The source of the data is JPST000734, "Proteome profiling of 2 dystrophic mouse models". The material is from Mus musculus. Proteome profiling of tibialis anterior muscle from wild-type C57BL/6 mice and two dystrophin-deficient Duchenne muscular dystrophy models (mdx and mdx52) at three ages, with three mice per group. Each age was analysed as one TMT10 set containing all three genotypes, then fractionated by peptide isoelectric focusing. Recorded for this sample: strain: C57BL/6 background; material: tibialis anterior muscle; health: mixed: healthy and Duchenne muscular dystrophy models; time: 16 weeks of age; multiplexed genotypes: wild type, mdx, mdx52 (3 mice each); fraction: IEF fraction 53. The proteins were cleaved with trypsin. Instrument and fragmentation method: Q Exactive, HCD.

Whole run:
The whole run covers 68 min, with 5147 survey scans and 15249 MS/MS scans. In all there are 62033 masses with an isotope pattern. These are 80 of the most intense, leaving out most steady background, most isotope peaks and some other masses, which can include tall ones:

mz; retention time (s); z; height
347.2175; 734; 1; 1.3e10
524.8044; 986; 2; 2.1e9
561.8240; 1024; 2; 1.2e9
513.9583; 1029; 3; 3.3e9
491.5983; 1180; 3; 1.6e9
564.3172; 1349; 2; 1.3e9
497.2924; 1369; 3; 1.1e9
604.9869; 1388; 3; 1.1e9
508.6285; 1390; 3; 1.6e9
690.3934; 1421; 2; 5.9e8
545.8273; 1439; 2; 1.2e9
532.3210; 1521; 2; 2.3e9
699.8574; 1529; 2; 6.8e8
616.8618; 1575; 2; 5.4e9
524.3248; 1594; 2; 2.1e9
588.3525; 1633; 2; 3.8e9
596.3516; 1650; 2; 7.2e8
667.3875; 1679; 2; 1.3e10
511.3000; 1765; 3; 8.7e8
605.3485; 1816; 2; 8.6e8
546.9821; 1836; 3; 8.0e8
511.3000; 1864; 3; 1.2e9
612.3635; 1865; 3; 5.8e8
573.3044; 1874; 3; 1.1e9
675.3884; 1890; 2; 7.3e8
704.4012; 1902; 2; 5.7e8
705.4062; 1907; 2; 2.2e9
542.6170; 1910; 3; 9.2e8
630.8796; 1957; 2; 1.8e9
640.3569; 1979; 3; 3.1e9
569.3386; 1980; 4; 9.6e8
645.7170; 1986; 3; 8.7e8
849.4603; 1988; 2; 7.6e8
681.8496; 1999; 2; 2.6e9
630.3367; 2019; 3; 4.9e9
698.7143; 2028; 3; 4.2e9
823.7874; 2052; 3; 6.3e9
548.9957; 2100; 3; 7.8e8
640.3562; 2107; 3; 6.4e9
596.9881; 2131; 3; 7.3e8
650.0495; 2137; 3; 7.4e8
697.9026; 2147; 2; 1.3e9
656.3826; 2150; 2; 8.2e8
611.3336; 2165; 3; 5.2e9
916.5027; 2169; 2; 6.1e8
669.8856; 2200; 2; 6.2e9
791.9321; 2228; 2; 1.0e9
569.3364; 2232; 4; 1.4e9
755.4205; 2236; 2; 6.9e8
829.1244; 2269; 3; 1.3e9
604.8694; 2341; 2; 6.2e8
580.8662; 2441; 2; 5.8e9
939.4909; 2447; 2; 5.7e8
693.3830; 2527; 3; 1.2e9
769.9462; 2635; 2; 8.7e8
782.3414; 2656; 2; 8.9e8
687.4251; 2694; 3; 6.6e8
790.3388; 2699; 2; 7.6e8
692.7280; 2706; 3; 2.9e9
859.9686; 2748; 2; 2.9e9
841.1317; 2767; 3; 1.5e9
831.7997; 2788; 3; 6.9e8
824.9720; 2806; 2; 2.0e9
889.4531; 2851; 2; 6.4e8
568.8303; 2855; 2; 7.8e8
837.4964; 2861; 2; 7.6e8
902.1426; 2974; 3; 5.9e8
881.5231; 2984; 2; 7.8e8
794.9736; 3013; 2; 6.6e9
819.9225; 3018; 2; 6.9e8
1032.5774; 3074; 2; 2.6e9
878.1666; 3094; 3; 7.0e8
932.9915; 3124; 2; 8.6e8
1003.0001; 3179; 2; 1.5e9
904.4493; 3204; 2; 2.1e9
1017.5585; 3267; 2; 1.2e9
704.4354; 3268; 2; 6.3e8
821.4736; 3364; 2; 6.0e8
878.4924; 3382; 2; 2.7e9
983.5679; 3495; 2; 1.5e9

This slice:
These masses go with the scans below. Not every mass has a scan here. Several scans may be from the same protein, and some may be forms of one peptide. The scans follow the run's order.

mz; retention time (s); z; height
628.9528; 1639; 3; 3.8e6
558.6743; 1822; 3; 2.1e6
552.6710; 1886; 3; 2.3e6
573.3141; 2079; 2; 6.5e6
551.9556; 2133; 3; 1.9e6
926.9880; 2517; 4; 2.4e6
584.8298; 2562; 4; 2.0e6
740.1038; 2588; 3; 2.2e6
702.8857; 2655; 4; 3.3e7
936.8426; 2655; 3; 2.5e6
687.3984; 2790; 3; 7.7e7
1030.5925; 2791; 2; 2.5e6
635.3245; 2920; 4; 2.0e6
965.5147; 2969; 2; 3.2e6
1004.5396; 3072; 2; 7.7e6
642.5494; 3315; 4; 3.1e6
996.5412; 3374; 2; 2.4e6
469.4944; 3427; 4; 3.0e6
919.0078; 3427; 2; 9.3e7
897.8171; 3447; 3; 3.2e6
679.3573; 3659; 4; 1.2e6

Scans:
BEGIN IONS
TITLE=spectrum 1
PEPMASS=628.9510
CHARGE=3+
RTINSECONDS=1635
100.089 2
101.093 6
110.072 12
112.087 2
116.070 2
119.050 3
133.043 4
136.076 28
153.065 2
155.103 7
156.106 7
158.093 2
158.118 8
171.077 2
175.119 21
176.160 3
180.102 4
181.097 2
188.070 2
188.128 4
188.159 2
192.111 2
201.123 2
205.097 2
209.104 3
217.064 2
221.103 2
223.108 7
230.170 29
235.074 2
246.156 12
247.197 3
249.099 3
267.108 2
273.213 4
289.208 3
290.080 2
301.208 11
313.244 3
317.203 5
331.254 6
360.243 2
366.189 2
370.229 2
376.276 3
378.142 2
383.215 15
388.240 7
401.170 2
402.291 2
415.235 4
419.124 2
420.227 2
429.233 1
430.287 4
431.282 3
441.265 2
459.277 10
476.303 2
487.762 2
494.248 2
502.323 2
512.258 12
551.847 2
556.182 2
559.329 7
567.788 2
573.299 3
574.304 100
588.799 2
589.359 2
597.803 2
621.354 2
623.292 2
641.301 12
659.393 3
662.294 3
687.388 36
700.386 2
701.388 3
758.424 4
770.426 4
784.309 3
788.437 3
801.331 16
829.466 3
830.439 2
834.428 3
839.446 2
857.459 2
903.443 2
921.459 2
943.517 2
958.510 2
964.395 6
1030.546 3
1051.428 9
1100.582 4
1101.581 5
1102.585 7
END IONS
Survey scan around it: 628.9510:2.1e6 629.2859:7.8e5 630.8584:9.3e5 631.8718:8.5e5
Top candidate: (+229.16)-ASADLM(+15.99)SYC(+57.02)EEHAR
Certainty: almost certain, 99%
Annotation: 574.304 -> b4 | 687.388 -> b5 | 230.170 -> intact tag | 136.076 -> immonium Y | 175.119 -> y1 | 801.331 -> y6 | 383.215 -> y3 | 512.258 -> y4 | 246.156 -> y2 | 110.072 -> immonium H | 641.301 -> y5 | 301.208 -> b1 | 459.277 -> b3 | 1051.428 -> y8 | 388.240 -> b2 | 964.395 -> y7 | 133.043 -> immonium C(cam) | 770.426 -> b6-CH4SO | 273.213 -> a1 | 431.282 -> a3 | 209.104 -> int(HA) | 249.099 -> int(EH-H2O) | 784.309 -> y6-NH3 | 834.428 -> b6 | 659.393 -> a5 | 158.093 -> y1-NH3 | 401.170 -> y6(2+) | 217.064 -> int(M(+15.99)S-H2O) | 366.189 -> y3-NH3 | 903.443 -> b7-H2O | 419.124 -> int(C(+57.02)EE) | 235.074 -> int(M(+15.99)S) | 290.080 -> int(C(+57.02)E) | 112.087 -> immonium R-NH3 | 267.108 -> int(EH) | 370.229 -> b2-H2O | 623.292 -> y5-H2O | 556.182 -> int(C(+57.02)EEH) | 857.459 -> b7-CH4SO | 494.248 -> y4-H2O | 441.265 -> b3-H2O | 921.459 -> b7 | 192.111 -> y3(2+) | 360.243 -> a2

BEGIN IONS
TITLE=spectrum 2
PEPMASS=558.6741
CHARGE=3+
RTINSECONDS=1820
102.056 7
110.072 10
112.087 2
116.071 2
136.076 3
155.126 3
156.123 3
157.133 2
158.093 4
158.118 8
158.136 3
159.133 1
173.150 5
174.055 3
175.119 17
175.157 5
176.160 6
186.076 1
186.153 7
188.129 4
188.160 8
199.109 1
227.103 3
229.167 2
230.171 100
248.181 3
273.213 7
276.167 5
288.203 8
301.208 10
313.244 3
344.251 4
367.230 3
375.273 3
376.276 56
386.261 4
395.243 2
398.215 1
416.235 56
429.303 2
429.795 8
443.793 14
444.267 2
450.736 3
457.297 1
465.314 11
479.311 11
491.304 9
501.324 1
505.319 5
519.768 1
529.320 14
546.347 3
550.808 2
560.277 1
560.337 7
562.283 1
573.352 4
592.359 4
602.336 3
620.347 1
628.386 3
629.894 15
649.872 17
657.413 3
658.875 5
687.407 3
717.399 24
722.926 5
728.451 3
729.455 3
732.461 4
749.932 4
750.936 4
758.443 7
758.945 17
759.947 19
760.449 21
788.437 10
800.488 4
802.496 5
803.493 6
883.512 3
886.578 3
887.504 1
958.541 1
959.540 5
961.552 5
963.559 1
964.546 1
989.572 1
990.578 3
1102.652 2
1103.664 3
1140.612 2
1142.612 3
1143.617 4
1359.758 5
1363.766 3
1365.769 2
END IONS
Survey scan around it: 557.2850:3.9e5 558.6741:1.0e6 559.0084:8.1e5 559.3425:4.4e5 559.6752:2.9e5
Top candidate: (+229.16)-ADIK(+229.16)APEDK(+229.16)
Certainty: almost certain, 99%
Annotation: 230.171 -> intact tag | 376.276 -> y1 | 416.235 -> b2 | 717.399 -> y4 | 649.872 -> b8(2+) | 629.894 -> y7(2+) | 443.793 -> b4(2+) | 529.320 -> b3 | 479.311 -> b5(2+) | 301.208 -> b1 | 788.437 -> y5 | 491.304 -> y2 | 273.213 -> a1 | 102.056 -> immonium E | 573.352 -> y6(2+) | 592.359 -> b7(2+) | 602.336 -> y3-H2O | 687.407 -> y8(2+) | 657.413 -> int(DIK(+229.16)A) | 886.578 -> b4 | 501.324 -> a3 | 620.347 -> y3

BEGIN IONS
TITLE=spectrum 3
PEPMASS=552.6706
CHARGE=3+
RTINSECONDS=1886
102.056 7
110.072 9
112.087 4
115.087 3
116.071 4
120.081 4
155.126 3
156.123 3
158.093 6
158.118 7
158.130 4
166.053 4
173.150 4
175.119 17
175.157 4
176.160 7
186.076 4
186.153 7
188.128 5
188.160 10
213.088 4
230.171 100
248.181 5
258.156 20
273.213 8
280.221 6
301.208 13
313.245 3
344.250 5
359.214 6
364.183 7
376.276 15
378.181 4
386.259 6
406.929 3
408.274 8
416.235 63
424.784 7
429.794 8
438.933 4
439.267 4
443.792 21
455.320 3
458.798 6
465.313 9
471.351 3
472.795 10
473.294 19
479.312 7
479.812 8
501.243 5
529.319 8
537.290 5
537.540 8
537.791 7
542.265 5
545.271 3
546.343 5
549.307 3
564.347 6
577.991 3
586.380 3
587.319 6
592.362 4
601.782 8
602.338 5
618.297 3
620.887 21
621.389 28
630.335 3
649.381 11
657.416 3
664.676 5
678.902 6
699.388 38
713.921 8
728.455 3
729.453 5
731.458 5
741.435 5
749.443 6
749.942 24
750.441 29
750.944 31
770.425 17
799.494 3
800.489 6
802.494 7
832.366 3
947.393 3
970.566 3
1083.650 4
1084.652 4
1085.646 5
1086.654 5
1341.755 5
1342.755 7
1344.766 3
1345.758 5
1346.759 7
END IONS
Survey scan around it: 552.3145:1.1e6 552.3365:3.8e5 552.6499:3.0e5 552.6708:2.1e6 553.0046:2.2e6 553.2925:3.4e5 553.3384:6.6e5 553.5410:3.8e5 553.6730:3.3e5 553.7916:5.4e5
Against scan 2, the neutral mass is about 18.01 Da lighter. Recurring here: that scan's b1, b2, b3, b4(2+), b5(2+), b7(2+) and y1. Moved by the same mass, divided by the ion's charge: scan 2's y2 to 473.294, y3 to 602.338, y4 to 699.388, y5 to 770.425, y6(2+) to 564.347.
Top candidate: (+229.16)-ADIK(+229.16)APED(-18.01)K(+229.16)
Certainty: highly likely, 90%
Annotation: 230.171 -> intact tag | 416.235 -> b2 | 699.388 -> y4 | 621.389 -> y7(2+) isotope | 443.792 -> b4(2+) | 620.887 -> y7(2+) | 473.294 -> y2 | 770.425 -> y5 | 376.276 -> y1 | 301.208 -> b1 | 479.812 -> b5(2+) isotope | 529.319 -> b3 | 273.213 -> a1 | 479.312 -> b5(2+) | 102.056 -> immonium E | 564.347 -> y6(2+) | 602.338 -> y3 | 592.362 -> b7(2+) | 657.416 -> int(DIK(+229.16)A) | 586.380 -> int(DIK(+229.16))

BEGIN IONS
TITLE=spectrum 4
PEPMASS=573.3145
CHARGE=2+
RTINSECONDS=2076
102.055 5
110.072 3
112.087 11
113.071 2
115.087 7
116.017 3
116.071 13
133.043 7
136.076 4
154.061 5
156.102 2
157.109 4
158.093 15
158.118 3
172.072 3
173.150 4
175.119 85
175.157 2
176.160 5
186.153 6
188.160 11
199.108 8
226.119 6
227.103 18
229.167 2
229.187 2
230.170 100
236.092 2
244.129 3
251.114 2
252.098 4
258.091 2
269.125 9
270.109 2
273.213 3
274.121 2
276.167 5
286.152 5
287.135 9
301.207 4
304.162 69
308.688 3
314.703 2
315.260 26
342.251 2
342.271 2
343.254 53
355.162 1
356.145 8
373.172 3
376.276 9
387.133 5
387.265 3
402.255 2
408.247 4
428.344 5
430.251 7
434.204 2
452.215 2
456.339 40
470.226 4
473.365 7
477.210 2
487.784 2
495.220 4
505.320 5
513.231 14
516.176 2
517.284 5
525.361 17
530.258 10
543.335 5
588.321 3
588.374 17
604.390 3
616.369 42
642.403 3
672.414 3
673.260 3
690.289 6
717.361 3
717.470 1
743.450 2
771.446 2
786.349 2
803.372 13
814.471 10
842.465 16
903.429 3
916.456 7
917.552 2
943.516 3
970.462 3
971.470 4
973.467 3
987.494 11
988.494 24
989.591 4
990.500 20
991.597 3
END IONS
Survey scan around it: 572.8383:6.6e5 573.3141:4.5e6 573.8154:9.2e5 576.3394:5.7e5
Top candidate: (+229.16)-LLC(+57.02)PEER
Certainty: highly likely, 90%
Annotation: 230.170 -> intact tag | 175.119 -> y1 | 304.162 -> y2 | 343.254 -> b1 | 616.369 -> b3 | 456.339 -> b2 | 315.260 -> a1 | 227.103 -> int(PE) | 588.374 -> a3 | 842.465 -> b5 | 158.093 -> y1-NH3 | 513.231 -> y4-NH3 | 803.372 -> y6 | 112.087 -> immonium R-NH3 | 530.258 -> y4 | 814.471 -> a5 | 287.135 -> y2-NH3 | 199.108 -> int(PE-CO) | 356.145 -> int(PEE) | 133.043 -> immonium C(cam) | 690.289 -> y5 | 428.344 -> a2 | 286.152 -> y2-H2O | 102.055 -> immonium E | 387.133 -> int(C(+57.02)PE) | 157.109 -> y1-H2O | 673.260 -> y5-NH3 | 274.121 -> int(LC(+57.02)) | 258.091 -> int(C(+57.02)P) | 516.176 -> int(C(+57.02)PEE) | 786.349 -> y6-NH3

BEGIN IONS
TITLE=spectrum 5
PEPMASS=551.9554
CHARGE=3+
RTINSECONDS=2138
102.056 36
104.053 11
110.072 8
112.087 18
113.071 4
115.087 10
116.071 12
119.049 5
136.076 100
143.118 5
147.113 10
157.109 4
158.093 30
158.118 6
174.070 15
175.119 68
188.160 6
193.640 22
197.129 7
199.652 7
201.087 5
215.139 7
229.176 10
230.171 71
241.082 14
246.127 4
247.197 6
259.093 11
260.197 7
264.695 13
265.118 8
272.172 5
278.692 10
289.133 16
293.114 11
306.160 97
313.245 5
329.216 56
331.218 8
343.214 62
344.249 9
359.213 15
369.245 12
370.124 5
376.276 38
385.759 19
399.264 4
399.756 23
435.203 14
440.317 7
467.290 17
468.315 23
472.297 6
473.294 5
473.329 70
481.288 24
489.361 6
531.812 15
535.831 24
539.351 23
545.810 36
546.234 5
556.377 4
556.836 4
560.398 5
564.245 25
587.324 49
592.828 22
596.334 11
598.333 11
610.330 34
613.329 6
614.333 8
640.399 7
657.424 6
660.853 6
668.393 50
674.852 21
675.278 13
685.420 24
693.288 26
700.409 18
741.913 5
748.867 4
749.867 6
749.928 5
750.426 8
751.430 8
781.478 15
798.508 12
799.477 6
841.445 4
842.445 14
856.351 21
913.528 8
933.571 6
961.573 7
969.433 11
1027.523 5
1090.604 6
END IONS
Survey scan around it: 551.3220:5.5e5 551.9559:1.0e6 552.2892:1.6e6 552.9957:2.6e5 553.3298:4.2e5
Top candidate: (+229.16)-RVAELYEEEMR
Certainty: almost certain, 99%
Annotation: 136.076 -> immonium Y | 306.160 -> y2 | 230.171 -> intact tag | 175.119 -> y1 | 343.214 -> b4(2+) | 668.393 -> b4-NH3 | 545.810 -> b7(2+) | 102.056 -> immonium E | 610.330 -> b8(2+) | 158.093 -> y1-NH3 | 693.288 -> y5 | 564.245 -> y4 | 685.420 -> b4 | 481.288 -> b6(2+) | 539.351 -> b3-NH3 | 468.315 -> b2-NH3 | 399.756 -> b5(2+) | 193.640 -> b1(2+) | 856.351 -> y6 | 674.852 -> b9(2+) | 112.087 -> immonium R-NH3 | 289.133 -> y2-NH3 | 781.478 -> b5-NH3 | 241.082 -> int(EE-H2O) | 435.203 -> y3 | 675.278 -> y5-H2O | 798.508 -> b5 | 969.433 -> y7 | 104.053 -> immonium M | 293.114 -> int(YE) | 259.093 -> int(EE) | 278.692 -> b3(2+) | 265.118 -> int(YE-CO) | 961.573 -> b6 | 1090.604 -> b7 | 657.424 -> a4 | 933.571 -> a6 | 546.234 -> y4-H2O | 201.087 -> int(AE) | 157.109 -> y1-H2O | 556.377 -> b3

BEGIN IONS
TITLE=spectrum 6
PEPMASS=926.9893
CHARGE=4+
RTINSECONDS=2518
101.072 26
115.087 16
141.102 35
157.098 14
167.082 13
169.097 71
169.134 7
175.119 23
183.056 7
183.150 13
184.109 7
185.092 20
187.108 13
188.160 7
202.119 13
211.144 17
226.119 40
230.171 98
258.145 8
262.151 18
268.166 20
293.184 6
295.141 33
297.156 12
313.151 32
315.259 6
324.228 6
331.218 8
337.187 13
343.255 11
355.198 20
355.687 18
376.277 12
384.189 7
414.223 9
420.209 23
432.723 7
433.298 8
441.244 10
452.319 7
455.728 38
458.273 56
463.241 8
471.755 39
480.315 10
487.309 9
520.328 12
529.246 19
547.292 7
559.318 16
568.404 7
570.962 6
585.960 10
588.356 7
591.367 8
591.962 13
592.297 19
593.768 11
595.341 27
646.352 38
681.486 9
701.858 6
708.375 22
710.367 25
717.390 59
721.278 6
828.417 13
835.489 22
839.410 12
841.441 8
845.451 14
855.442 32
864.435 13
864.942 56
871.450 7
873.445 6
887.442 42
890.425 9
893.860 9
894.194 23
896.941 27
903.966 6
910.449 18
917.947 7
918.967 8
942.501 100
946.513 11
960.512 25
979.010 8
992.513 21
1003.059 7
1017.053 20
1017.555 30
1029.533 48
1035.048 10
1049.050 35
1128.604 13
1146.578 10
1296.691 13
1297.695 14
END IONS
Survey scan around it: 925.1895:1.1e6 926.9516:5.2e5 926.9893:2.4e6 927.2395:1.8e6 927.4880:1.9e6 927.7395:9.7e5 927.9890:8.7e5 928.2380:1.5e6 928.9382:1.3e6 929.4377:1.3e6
Top candidate: (+229.16)-LHDDEAM(+15.99)ETEK(+229.16)PLLPSQPAVSPQASTPVSR
Certainty: almost certain, 99%
Annotation: 942.501 -> y9 | 230.171 -> intact tag | 169.097 -> int(PA) | 717.390 -> y7 | 458.273 -> y4 | 1029.533 -> y10 | 887.442 -> b11(2+) | 226.119 -> int(QP) | 471.755 -> y9(2+) | 455.728 -> b6(2+) | 646.352 -> y6 | 141.102 -> int(PA-CO) | 1049.050 -> b14(2+) | 295.141 -> int(PSQ-H2O) | 313.151 -> int(PSQ) | 595.341 -> b3 | 101.072 -> immonium Q | 710.367 -> b4 | 420.209 -> b5(2+) | 175.119 -> y1 | 992.513 -> b13(2+) | 268.166 -> int(PAV) | 355.198 -> int(PAVS) | 185.092 -> int(PS) | 592.297 -> b11(3+) isotope | 529.246 -> b7(2+) | 262.151 -> y2 | 355.687 -> b4(2+) | 910.449 -> b6 | 211.144 -> int(PL) | 559.318 -> y5 | 157.098 -> int(PS-CO) | 845.451 -> y8 | 1297.695 -> y13 isotope | 167.082 -> int(PS-H2O) | 1296.691 -> y13 | 187.108 -> int(VS) | 1128.604 -> y11 | 591.962 -> b11(3+) | 183.150 -> int(PL-CO) | 828.417 -> y8-NH3 | 297.156 -> int(QPA) | 839.410 -> b5 | 593.768 -> b8(2+) | 343.255 -> b1 | 480.315 -> b2 | 441.244 -> y4-NH3 | 414.223 -> y8-H2O(2+) | 487.309 -> int(EK(+229.16)) | 681.486 -> int(K(+229.16)PLL) | 463.241 -> y9-NH3(2+) | 258.145 -> int(AVS) | 452.319 -> a2 | 588.356 -> int(TEK(+229.16)) | 384.189 -> int(SQPA) | 568.404 -> int(K(+229.16)PL) | 315.259 -> a1 | 324.228 -> int(PLL)

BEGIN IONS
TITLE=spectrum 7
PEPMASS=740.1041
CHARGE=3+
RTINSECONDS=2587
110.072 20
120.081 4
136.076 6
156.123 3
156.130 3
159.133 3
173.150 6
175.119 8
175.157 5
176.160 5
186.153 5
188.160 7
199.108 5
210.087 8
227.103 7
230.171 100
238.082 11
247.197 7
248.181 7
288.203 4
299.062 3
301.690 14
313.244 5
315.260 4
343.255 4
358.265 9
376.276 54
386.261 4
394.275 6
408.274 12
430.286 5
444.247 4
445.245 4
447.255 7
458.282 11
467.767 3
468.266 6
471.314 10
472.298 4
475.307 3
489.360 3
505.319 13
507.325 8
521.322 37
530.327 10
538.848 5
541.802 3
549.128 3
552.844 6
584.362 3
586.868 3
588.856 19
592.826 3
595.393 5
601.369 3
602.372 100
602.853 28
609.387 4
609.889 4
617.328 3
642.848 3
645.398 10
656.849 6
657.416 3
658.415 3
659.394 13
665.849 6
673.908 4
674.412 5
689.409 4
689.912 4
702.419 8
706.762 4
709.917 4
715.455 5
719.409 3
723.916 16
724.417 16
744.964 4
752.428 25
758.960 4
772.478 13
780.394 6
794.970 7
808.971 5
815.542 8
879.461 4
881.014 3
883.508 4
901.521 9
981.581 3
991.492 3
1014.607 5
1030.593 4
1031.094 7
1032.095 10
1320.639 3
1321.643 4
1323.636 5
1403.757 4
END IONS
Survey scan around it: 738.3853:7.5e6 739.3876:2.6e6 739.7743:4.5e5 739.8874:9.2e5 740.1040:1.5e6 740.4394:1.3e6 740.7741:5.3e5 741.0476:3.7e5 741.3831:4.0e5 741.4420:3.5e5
Top candidate: (+229.16)-K(+100.02)K(+229.16)PEYLEGLPEK(+229.16)
Certainty: highly likely, 90%
Annotation: 230.171 -> intact tag | 602.372 -> y3 | 376.276 -> y1 | 521.322 -> b4(2+) | 602.853 -> b5(2+) | 752.428 -> b8(2+) | 724.417 -> b7(2+) isotope | 723.916 -> b7(2+) | 301.690 -> y3(2+) | 659.394 -> b6(2+) | 505.319 -> y2 | 772.478 -> y5 | 408.274 -> b2(2+) | 458.282 -> b1 | 358.265 -> y1-H2O | 901.521 -> y6 | 815.542 -> b2 | 227.103 -> int(PE) | 136.076 -> immonium Y | 199.108 -> int(PE-CO) | 715.455 -> y4 | 1014.607 -> y7 | 808.971 -> b9(2+) | 430.286 -> a1 | 1403.757 -> y10 | 883.508 -> y6-H2O | 881.014 -> y11(2+) | 584.362 -> y3-H2O

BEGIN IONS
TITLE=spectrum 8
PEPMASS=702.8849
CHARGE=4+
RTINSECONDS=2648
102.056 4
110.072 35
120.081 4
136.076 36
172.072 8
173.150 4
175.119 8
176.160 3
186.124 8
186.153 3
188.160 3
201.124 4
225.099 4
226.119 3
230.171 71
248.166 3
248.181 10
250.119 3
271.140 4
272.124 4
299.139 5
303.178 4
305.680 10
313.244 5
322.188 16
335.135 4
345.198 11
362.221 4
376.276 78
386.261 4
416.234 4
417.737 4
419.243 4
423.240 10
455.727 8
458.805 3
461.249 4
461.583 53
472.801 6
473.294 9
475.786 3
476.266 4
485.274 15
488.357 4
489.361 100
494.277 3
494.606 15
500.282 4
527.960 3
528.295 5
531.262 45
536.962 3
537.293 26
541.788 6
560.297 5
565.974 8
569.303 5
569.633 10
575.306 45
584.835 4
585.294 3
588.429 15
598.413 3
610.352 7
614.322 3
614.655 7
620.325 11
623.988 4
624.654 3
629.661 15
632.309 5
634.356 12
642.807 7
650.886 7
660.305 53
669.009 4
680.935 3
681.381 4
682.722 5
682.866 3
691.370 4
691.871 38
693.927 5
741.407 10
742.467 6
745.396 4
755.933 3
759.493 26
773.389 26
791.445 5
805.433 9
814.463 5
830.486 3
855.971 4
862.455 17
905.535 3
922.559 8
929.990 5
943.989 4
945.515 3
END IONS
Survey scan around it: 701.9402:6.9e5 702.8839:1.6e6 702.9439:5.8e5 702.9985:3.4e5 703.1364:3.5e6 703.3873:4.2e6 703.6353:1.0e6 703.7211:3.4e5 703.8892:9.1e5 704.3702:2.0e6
Top candidate: (+229.16)-DADEIHK(+229.16)DVQNYYGNVLK(+229.16)
Certainty: almost certain, 99%
Annotation: 489.361 -> y2 | 376.276 -> y1 | 230.171 -> intact tag | 660.305 -> b4 | 461.583 -> b8(3+) | 531.262 -> b3 | 575.306 -> b11(3+) | 691.871 -> b8(2+) | 136.076 -> immonium Y | 110.072 -> immonium H | 759.493 -> y5 | 537.293 -> b10(3+) | 773.389 -> b5 | 862.455 -> b11(2+) | 494.606 -> b9(3+) | 629.661 -> b12(3+) | 588.429 -> y3 | 634.356 -> b7(2+) | 345.198 -> b1 | 423.240 -> b7(3+) | 741.407 -> b9(2+) | 473.294 -> int(K(+229.16)D) | 805.433 -> b10(2+) | 922.559 -> y6 | 455.727 -> b6(2+) | 172.072 -> int(GN) | 610.352 -> int(HK(+229.16)D) | 742.467 -> y5-NH3 | 632.309 -> a4 | 335.135 -> int(YGN) | 416.234 -> b2 | 745.396 -> a5 | 943.989 -> b12(2+) | 102.056 -> immonium E | 271.140 -> int(GNV) | 682.866 -> b8-H2O(2+) | 905.535 -> y6-NH3

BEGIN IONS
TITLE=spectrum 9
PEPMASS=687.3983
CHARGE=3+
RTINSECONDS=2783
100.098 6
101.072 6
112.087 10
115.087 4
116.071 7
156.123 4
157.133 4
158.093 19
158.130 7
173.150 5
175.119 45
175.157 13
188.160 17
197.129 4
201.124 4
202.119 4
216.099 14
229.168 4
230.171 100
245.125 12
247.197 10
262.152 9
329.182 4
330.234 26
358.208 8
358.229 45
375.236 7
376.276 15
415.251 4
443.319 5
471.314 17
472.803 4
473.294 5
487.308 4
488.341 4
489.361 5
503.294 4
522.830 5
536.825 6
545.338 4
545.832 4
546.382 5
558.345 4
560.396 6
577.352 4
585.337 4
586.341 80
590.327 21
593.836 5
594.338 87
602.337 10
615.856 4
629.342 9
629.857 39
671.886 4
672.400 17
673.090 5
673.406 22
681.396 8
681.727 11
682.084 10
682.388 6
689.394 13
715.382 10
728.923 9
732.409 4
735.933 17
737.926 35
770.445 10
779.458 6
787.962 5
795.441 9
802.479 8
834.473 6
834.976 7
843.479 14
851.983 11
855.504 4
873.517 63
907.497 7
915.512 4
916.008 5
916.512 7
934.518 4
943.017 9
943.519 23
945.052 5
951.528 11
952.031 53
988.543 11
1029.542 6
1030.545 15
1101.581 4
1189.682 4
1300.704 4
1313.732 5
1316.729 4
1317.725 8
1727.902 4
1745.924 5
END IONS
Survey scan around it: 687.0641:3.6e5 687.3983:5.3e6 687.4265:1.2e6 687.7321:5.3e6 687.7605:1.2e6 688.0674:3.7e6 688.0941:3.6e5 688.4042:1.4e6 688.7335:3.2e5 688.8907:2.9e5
Top candidate: (+229.16)-QLDEK(+229.16)DALVSQLSR
Certainty: almost certain, 99%
Annotation: 230.171 -> intact tag | 594.338 -> b6(2+) | 586.341 -> b3 | 873.517 -> y8 | 175.119 -> y1 | 358.229 -> b1 | 629.857 -> b7(2+) | 737.926 -> y11(2+) | 330.234 -> a1 | 673.406 -> y10(2+) | 590.327 -> y5 | 158.093 -> y1-NH3 | 735.933 -> b9(2+) | 471.314 -> b2 | 216.099 -> int(SQ) | 843.479 -> b11(2+) | 689.394 -> y6 | 245.125 -> y2-NH3 | 681.727 -> precursor-NH3(3+) | 851.983 -> y13(2+) | 988.543 -> y9 | 770.445 -> b10-H2O(2+) | 715.382 -> b4 | 602.337 -> int(DEK(+229.16)) | 112.087 -> immonium R-NH3 | 262.152 -> y2 | 795.441 -> y12(2+) | 728.923 -> y11-H2O(2+) | 358.208 -> y3-NH3 | 681.396 -> precursor-H2O(3+) | 802.479 -> y7 | 375.236 -> y3 | 834.976 -> b11-H2O(2+) isotope | 101.072 -> immonium Q | 536.825 -> b5(2+) | 834.473 -> b11-H2O(2+) | 443.319 -> a2 | 473.294 -> int(K(+229.16)D) | 585.337 -> b6-H2O(2+) | 558.345 -> a3 | 503.294 -> y4 | 329.182 -> int(SQL) | 487.308 -> int(EK(+229.16)) | 855.504 -> y8-H2O | 201.124 -> int(LS)

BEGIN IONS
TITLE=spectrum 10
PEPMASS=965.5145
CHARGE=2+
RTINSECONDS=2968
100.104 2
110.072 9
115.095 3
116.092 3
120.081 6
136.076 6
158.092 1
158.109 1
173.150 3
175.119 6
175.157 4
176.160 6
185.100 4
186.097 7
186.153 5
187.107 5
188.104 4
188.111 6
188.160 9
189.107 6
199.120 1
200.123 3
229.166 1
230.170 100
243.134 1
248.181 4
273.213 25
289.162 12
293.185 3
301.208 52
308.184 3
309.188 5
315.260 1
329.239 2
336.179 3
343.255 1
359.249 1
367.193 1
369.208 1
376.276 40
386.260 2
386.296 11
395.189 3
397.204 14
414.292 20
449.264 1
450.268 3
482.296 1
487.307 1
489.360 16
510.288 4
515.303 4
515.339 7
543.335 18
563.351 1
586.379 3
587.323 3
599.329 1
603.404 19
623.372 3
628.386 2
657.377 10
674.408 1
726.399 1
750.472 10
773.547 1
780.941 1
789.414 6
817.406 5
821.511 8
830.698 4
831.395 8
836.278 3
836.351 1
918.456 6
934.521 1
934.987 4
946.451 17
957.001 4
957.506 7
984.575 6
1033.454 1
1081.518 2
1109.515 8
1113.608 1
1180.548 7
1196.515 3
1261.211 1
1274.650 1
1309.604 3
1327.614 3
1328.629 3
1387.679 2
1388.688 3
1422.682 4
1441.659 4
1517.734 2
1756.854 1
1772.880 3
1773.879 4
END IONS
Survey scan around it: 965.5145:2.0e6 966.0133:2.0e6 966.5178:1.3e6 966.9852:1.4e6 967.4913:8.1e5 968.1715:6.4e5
Top candidate: (+229.16)-AIENC(+57.02)EYAFNLK(+229.16)
Certainty: almost certain, 99%
Annotation: 230.170 -> intact tag | 301.208 -> b1 | 376.276 -> y1 | 273.213 -> a1 | 414.292 -> b2 | 603.404 -> y3 | 543.335 -> b3 | 946.451 -> b6 | 489.360 -> y2 | 386.296 -> a2 | 657.377 -> b4 | 750.472 -> y4 | 821.511 -> y5 | 1109.515 -> b7 | 1180.548 -> b8 | 957.506 -> precursor-NH3(2+) isotope | 515.339 -> a3 | 120.081 -> immonium F | 789.414 -> a5 | 136.076 -> immonium Y | 984.575 -> y6 | 918.456 -> a6 | 817.406 -> b5 | 957.001 -> precursor-NH3(2+) | 1441.659 -> b10 | 586.379 -> y3-NH3 | 1309.604 -> b9-H2O | 1327.614 -> b9 | 1081.518 -> a7 | 1387.679 -> y9 | 359.249 -> y1-NH3 | 243.134 -> int(IE) | 1113.608 -> y7

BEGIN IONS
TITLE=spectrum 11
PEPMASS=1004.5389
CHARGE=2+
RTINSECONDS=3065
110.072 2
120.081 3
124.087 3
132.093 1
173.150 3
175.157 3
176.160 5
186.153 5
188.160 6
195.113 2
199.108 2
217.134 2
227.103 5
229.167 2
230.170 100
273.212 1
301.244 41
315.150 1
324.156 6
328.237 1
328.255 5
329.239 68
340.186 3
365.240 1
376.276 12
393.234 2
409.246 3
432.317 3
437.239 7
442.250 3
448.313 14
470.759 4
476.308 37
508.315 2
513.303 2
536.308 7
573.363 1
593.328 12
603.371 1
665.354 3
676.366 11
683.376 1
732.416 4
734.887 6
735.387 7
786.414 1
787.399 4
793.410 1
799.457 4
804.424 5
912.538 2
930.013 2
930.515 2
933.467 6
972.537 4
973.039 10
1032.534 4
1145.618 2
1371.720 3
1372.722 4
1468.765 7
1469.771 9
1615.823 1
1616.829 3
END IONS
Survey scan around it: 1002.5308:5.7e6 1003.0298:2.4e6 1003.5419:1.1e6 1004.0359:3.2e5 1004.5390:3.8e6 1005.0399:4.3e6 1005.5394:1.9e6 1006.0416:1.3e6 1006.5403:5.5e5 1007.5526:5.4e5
Top candidate: (+229.16)-VFPPEIVEQM(+15.99)GC(+57.02)K(+229.16)
Certainty: almost certain, 99%
Annotation: 230.170 -> intact tag | 329.239 -> b1 | 301.244 -> a1 | 476.308 -> b2 | 448.313 -> a2 | 376.276 -> y1 | 593.328 -> y3 | 676.366 -> y4-CH4SO | 973.039 -> precursor-CH4SO(2+) isotope | 1469.771 -> y11-CH4SO isotope | 1468.765 -> y11-CH4SO | 536.308 -> y2 | 437.239 -> int(PPEI) | 324.156 -> int(PPE) | 933.467 -> y6-CH4SO | 227.103 -> int(PE) | 804.424 -> y5-CH4SO | 972.537 -> precursor-CH4SO(2+) | 1032.534 -> y7-CH4SO | 1372.722 -> y10-CH4SO isotope | 799.457 -> b5 | 665.354 -> int(PPEIVE) | 1371.720 -> y10-CH4SO | 340.186 -> int(PEI) | 120.081 -> immonium F | 199.108 -> int(PE-CO) | 195.113 -> int(PP) | 1145.618 -> y8-CH4SO | 912.538 -> b6 | 573.363 -> b3

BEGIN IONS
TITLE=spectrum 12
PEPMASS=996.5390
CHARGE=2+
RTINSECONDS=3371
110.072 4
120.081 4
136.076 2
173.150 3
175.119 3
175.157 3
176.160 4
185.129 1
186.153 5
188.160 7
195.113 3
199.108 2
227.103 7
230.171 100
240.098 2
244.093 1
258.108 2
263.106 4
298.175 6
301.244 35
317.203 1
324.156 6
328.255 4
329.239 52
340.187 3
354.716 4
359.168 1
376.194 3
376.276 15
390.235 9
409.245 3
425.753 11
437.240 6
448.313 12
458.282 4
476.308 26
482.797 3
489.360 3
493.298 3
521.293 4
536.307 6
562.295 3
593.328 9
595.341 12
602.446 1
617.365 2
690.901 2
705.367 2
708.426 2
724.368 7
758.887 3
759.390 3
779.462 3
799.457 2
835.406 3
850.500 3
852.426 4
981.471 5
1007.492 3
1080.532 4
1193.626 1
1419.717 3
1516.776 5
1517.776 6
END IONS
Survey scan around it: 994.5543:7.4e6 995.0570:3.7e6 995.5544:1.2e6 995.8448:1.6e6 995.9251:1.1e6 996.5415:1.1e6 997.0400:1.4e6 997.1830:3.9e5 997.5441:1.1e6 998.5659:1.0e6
Compared with scan 11, this peptide measures about 16.00 Da lighter. Recurring here: that scan's b1, b2, b5, y1, y2 and y3.
Top candidate: (+229.16)-VFPPEIVEQMGC(+57.02)K(+229.16)
Certainty: almost certain, 99%
Annotation: 230.171 -> intact tag | 329.239 -> b1 | 301.244 -> a1 | 476.308 -> b2 | 376.276 -> y1 | 448.313 -> a2 | 593.328 -> y3 | 724.368 -> y4 | 227.103 -> int(PE) | 536.307 -> y2 | 437.240 -> int(PPEI) | 1517.776 -> y11 isotope | 324.156 -> int(PPE) | 1516.776 -> y11 | 981.471 -> y6 | 120.081 -> immonium F | 852.426 -> y5 | 1080.532 -> y7 | 759.390 -> y11(2+) isotope | 340.187 -> int(PEI) | 1419.717 -> y10 | 835.406 -> y5-NH3 | 195.113 -> int(PP) | 758.887 -> y11(2+) | 199.108 -> int(PE-CO) | 799.457 -> b5 | 240.098 -> int(EQ-H2O) | 258.108 -> int(EQ) | 1193.626 -> y8

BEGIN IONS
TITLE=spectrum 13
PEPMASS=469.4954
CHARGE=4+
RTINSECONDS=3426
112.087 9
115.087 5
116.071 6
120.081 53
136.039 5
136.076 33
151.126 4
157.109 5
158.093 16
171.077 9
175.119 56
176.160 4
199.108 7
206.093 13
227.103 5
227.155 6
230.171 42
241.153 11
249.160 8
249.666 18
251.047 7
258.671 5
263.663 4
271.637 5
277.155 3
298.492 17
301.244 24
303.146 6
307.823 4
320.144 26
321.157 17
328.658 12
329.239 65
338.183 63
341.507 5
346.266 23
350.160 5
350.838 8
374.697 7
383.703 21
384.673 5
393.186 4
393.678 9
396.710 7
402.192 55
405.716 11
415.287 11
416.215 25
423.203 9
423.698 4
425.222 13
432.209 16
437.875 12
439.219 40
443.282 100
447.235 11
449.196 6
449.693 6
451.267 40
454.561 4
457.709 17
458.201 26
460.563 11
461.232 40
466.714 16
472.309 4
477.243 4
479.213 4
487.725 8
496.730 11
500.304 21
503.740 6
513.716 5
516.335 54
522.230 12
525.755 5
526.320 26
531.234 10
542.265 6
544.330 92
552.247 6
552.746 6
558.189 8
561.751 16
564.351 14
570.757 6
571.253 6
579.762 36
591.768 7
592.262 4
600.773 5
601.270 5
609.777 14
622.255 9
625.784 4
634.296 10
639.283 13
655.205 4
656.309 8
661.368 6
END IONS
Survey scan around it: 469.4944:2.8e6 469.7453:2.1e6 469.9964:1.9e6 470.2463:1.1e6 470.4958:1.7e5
Top candidate: (+229.16)-VNTLPEEFNLLYR, carrying a calcium ion in place of two protons (+37.947 Da) at an undetermined site
Certainty: highly likely, 90%
Annotation: 443.282 -> b2 | 544.330 -> b3 | 329.239 -> b1 | 338.183 -> y2 | 175.119 -> y1 | 516.335 -> a3 | 120.081 -> immonium F | 230.171 -> intact tag | 451.267 -> y3 | 136.076 -> immonium Y | 526.320 -> b3-H2O | 301.244 -> a1 | 321.157 -> y2-NH3 | 158.093 -> y1-NH3 | 609.777 -> y9(2+) | 564.351 -> y4 | 415.287 -> a2 | 496.730 -> y7(2+) | 112.087 -> immonium R-NH3 | 487.725 -> y7-H2O(2+) | 249.160 -> int(LY-CO) | 199.108 -> int(PE-CO) | 552.746 -> y8-H2O(2+) isotope | 552.247 -> y8-H2O(2+) | 661.368 -> y5-NH3 | 601.270 -> y9-NH3(2+) | 600.773 -> y9-H2O(2+) | 227.103 -> int(PE) | 157.109 -> y1-H2O | 655.205 -> int(PEE(+37.95)FN) | 277.155 -> int(LY)

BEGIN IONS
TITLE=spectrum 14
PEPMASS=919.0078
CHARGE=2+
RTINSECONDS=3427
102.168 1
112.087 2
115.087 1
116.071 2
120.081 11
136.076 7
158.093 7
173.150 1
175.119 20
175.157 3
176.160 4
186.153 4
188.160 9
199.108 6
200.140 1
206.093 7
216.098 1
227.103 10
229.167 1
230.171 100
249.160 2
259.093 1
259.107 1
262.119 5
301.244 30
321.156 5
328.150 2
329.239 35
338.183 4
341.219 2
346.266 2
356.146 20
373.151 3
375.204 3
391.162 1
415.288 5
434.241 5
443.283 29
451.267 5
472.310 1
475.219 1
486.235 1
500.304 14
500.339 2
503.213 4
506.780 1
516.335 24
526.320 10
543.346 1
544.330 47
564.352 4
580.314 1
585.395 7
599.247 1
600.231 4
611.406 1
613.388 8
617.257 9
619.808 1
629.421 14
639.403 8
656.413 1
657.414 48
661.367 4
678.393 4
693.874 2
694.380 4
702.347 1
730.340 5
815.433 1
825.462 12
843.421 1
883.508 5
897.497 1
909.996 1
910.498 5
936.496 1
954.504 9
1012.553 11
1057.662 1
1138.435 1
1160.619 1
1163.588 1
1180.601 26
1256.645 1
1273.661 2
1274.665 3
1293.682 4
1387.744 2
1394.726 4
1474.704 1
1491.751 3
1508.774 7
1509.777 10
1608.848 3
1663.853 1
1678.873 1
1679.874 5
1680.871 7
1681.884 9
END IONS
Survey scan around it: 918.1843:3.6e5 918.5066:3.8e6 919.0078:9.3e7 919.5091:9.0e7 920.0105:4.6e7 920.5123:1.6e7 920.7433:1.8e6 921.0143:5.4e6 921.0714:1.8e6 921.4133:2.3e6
Compared with scan 13, the neutral mass is about 37.95 Da lighter. Recurring here: that scan's b1, b2, b3, y1, y2, y3 and y4.
Top candidate: (+229.16)-VNTLPEEFNLLYR
Certainty: almost certain, 99%
Annotation: 230.171 -> intact tag | 657.414 -> b4 | 544.330 -> b3 | 329.239 -> b1 | 301.244 -> a1 | 443.283 -> b2 | 1180.601 -> y9 | 516.335 -> a3 | 356.146 -> int(PEE) | 175.119 -> y1 | 629.421 -> a4 | 825.462 -> y6 | 120.081 -> immonium F | 1012.553 -> b7 | 1509.777 -> y12 isotope | 526.320 -> b3-H2O | 227.103 -> int(PE) | 954.504 -> y7 | 617.257 -> int(PEEFN) | 639.403 -> b4-H2O | 136.076 -> immonium Y | 1508.774 -> y12 | 158.093 -> y1-NH3 | 199.108 -> int(PE-CO) | 415.288 -> a2 | 910.498 -> precursor-NH3(2+) | 883.508 -> b6 | 321.156 -> y2-NH3 | 730.340 -> int(PEEFNL) | 262.119 -> int(FN) | 451.267 -> y3 | 434.241 -> y3-NH3 | 503.213 -> int(PEEF) | 338.183 -> y2 | 1293.682 -> y10 | 1394.726 -> y11 | 661.367 -> y5-NH3 | 564.352 -> y4 | 678.393 -> y5 | 1491.751 -> y12-NH3 | 375.204 -> int(FNL) | 373.151 -> int(EFN-H2O) | 1273.661 -> b9 | 112.087 -> immonium R-NH3 | 341.219 -> int(NLL) | 936.496 -> y7-H2O | 259.093 -> int(EE) | 909.996 -> precursor-H2O(2+) | 1256.645 -> b9-NH3 | 216.098 -> int(NT) | 391.162 -> int(EFN)

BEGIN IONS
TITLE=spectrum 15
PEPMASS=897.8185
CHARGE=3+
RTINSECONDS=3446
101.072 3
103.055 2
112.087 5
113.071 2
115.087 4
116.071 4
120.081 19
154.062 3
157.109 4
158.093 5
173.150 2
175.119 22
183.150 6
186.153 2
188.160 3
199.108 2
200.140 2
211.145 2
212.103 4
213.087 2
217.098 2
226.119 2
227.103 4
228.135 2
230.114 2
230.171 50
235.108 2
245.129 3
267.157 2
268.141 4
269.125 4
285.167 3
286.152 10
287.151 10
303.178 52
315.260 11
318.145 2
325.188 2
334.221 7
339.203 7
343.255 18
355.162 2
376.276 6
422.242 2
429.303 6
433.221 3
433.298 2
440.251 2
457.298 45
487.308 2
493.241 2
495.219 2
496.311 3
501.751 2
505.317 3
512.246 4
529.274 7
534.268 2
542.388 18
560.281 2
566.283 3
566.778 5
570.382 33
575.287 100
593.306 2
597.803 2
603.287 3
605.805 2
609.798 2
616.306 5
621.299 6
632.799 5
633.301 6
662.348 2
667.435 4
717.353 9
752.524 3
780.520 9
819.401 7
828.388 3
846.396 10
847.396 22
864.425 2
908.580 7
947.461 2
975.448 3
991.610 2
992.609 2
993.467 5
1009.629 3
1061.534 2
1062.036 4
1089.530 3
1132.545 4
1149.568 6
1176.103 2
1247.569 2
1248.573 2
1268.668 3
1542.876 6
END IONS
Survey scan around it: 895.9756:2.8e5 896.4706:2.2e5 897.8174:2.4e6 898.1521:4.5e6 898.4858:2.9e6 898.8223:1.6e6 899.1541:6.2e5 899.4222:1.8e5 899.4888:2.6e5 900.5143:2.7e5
Top candidate: (+229.16)-INLPIQTFSALN(+0.98)FRETSPEQR
Certainty: almost certain, 99%
Annotation: 575.287 -> y9(2+) | 303.178 -> y2 | 230.171 -> intact tag | 457.298 -> b2 | 570.382 -> b3 | 175.119 -> y1 | 120.081 -> immonium F | 542.388 -> a3 | 343.255 -> b1 | 315.260 -> a1 | 846.396 -> y7 | 286.152 -> y2-NH3 | 780.520 -> b5 | 717.353 -> y6 | 339.203 -> int(PIQ) | 529.274 -> y4 | 908.580 -> b6 | 1149.568 -> y9 | 1542.876 -> b12 | 633.301 -> y10(2+) isotope | 429.303 -> a2 | 183.150 -> int(LP-CO) | 616.306 -> y5 | 158.093 -> y1-NH3 | 632.799 -> y10(2+) | 112.087 -> immonium R-NH3 | 566.778 -> y9-NH3(2+) | 1062.036 -> y18(2+) isotope | 512.246 -> y4-NH3 | 227.103 -> int(PE) | 1132.545 -> y9-NH3 | 212.103 -> int(QT-H2O) | 157.109 -> y1-H2O | 667.435 -> b4 | 1009.629 -> b7 | 285.167 -> y2-H2O | 433.221 -> int(FRE) | 752.524 -> a5 | 101.072 -> immonium Q | 828.388 -> y7-H2O | 566.283 -> y9-H2O(2+) | 200.140 -> int(NL-CO) | 211.145 -> int(LP) | 235.108 -> int(FS) | 355.162 -> int(PEQ) | 199.108 -> int(PE-CO) | 230.114 -> int(QT) | 493.241 -> y8-NH3(2+) | 1248.573 -> y10-NH3 isotope | 440.251 -> int(PIQT) | 217.098 -> int(FS-H2O) | 1061.534 -> y18(2+) | 501.751 -> y8(2+) | 228.135 -> int(NL) | 1247.569 -> y10-NH3 | 947.461 -> y16-H2O(2+) | 992.609 -> b7-H2O isotope | 534.268 -> int(FRET) | 325.188 -> int(NLP) | 991.610 -> b7-H2O

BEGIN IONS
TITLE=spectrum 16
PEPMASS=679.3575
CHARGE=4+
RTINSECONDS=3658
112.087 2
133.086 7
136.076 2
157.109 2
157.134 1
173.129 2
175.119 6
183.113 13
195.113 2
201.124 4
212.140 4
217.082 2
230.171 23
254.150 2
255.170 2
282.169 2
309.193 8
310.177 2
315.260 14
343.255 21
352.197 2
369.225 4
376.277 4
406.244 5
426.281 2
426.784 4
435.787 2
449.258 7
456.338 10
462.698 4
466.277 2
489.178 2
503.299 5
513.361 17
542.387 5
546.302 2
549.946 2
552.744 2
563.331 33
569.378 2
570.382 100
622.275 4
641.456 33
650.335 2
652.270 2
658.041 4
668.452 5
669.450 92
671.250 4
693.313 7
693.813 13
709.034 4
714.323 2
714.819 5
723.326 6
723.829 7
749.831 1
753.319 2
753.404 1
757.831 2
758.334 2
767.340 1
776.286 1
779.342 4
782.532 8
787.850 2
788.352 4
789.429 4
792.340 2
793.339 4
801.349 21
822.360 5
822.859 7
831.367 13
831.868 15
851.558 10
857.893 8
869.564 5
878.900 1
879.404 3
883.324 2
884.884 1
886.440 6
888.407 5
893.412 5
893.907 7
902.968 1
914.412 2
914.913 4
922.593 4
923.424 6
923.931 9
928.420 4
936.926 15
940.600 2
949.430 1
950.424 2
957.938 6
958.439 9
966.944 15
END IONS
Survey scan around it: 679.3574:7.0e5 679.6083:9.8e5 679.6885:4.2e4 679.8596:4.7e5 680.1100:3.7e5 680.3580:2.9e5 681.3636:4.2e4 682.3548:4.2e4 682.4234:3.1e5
Top candidate: (+229.16)-ILGGVISAISEAAAQYNPEPPPPR + a calcium ion in place of two protons (+37.947 Da) (site open)
Certainty: highly likely, 90%
Annotation: 570.382 -> b4 | 669.450 -> b5 | 641.456 -> a5 | 563.331 -> y5 | 230.171 -> intact tag | 343.255 -> b1 | 513.361 -> b3 | 831.868 -> y15(2+) isotope | 966.944 -> y18(2+) | 315.260 -> a1 | 831.367 -> y15(2+) | 183.113 -> int(IS-H2O) | 851.558 -> b7-H2O | 456.338 -> b2 | 923.931 -> y17(2+) isotope | 958.439 -> y18-H2O(2+) isotope | 782.532 -> b6 | 723.829 -> y13(2+) isotope | 822.859 -> y15-NH3(2+) | 723.326 -> y13(2+) | 175.119 -> y1 | 923.424 -> y17(2+) | 957.938 -> y18-H2O(2+) | 822.360 -> y15-H2O(2+) | 869.564 -> b7 | 714.819 -> y13-NH3(2+) | 542.387 -> a4 | 369.225 -> y3 | 462.698 -> y8-NH3(2+) | 201.124 -> int(IS) | 779.342 -> y14-NH3(2+) | 914.913 -> y17-NH3(2+) | 922.593 -> b8-H2O | 546.302 -> y5-NH3 | 352.197 -> y3-NH3 | 466.277 -> y4 | 173.129 -> int(IS-CO) | 787.850 -> y14(2+) | 157.109 -> y1-H2O | 552.744 -> y9(2+) | 940.600 -> b8 | 217.082 -> int(SE) | 195.113 -> int(PP) | 282.169 -> y5(2+) | 714.323 -> y13-H2O(2+) | 112.087 -> immonium R-NH3 | 136.076 -> immonium Y | 878.900 -> y16-H2O(2+)

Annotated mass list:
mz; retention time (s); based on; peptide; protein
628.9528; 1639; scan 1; (+229.16)-ASADLM(+15.99)SYC(+57.02)EEHAR; Gng12
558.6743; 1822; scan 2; (+229.16)-ADIK(+229.16)APEDK(+229.16); Atp5f1c
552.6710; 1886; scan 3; (+229.16)-ADIK(+229.16)APED(-18.01)K(+229.16); Atp5f1c
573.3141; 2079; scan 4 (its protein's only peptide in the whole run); (+229.16)-LLC(+57.02)PEER; Mocs3 (rests on one peptide)
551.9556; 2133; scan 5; (+229.16)-RVAELYEEEMR; Des
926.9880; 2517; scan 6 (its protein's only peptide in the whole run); (+229.16)-LHDDEAM(+15.99)ETEK(+229.16)PLLPSQPAVSPQASTPVSR; Tp53bp1 (rests on one peptide)
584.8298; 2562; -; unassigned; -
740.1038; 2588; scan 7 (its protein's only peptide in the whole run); (+229.16)-K(+100.02)K(+229.16)PEYLEGLPEK(+229.16); Gstm2 (rests on one peptide)
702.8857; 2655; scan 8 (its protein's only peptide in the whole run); (+229.16)-DADEIHK(+229.16)DVQNYYGNVLK(+229.16); As3mt (rests on one peptide)
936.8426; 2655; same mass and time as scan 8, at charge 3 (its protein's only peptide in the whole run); (+229.16)-DADEIHK(+229.16)DVQNYYGNVLK(+229.16); As3mt (rests on one peptide)
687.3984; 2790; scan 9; (+229.16)-QLDEK(+229.16)DALVSQLSR; Myh8
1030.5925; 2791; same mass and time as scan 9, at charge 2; (+229.16)-QLDEK(+229.16)DALVSQLSR; Myh8
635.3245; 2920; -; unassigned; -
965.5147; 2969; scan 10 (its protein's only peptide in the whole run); (+229.16)-AIENC(+57.02)EYAFNLK(+229.16); Smad2 (rests on one peptide)
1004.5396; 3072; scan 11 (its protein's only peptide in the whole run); (+229.16)-VFPPEIVEQM(+15.99)GC(+57.02)K(+229.16); Nsf (rests on one peptide)
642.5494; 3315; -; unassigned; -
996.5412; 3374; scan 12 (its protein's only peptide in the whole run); (+229.16)-VFPPEIVEQMGC(+57.02)K(+229.16); Nsf (rests on one peptide)
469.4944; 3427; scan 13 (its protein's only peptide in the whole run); (+229.16)-VNTLPEEFNLLYR with a calcium ion in place of two protons (+37.947 Da) (unlocalised); Popdc2 (rests on one peptide)
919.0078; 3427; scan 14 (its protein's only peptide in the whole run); (+229.16)-VNTLPEEFNLLYR; Popdc2 (rests on one peptide)
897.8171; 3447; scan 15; (+229.16)-INLPIQTFSALN(+0.98)FRETSPEQR; Des
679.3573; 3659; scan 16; (+229.16)-ILGGVISAISEAAAQYNPEPPPPR and a calcium ion in place of two protons (+37.947 Da), position not fixed by the fragments; Capns1

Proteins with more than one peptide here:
- Scans 5 and 15: 2 peptides of Desmin (Des, P31001). These scans cover residues 149-159 and 415-435 of its 469 residues.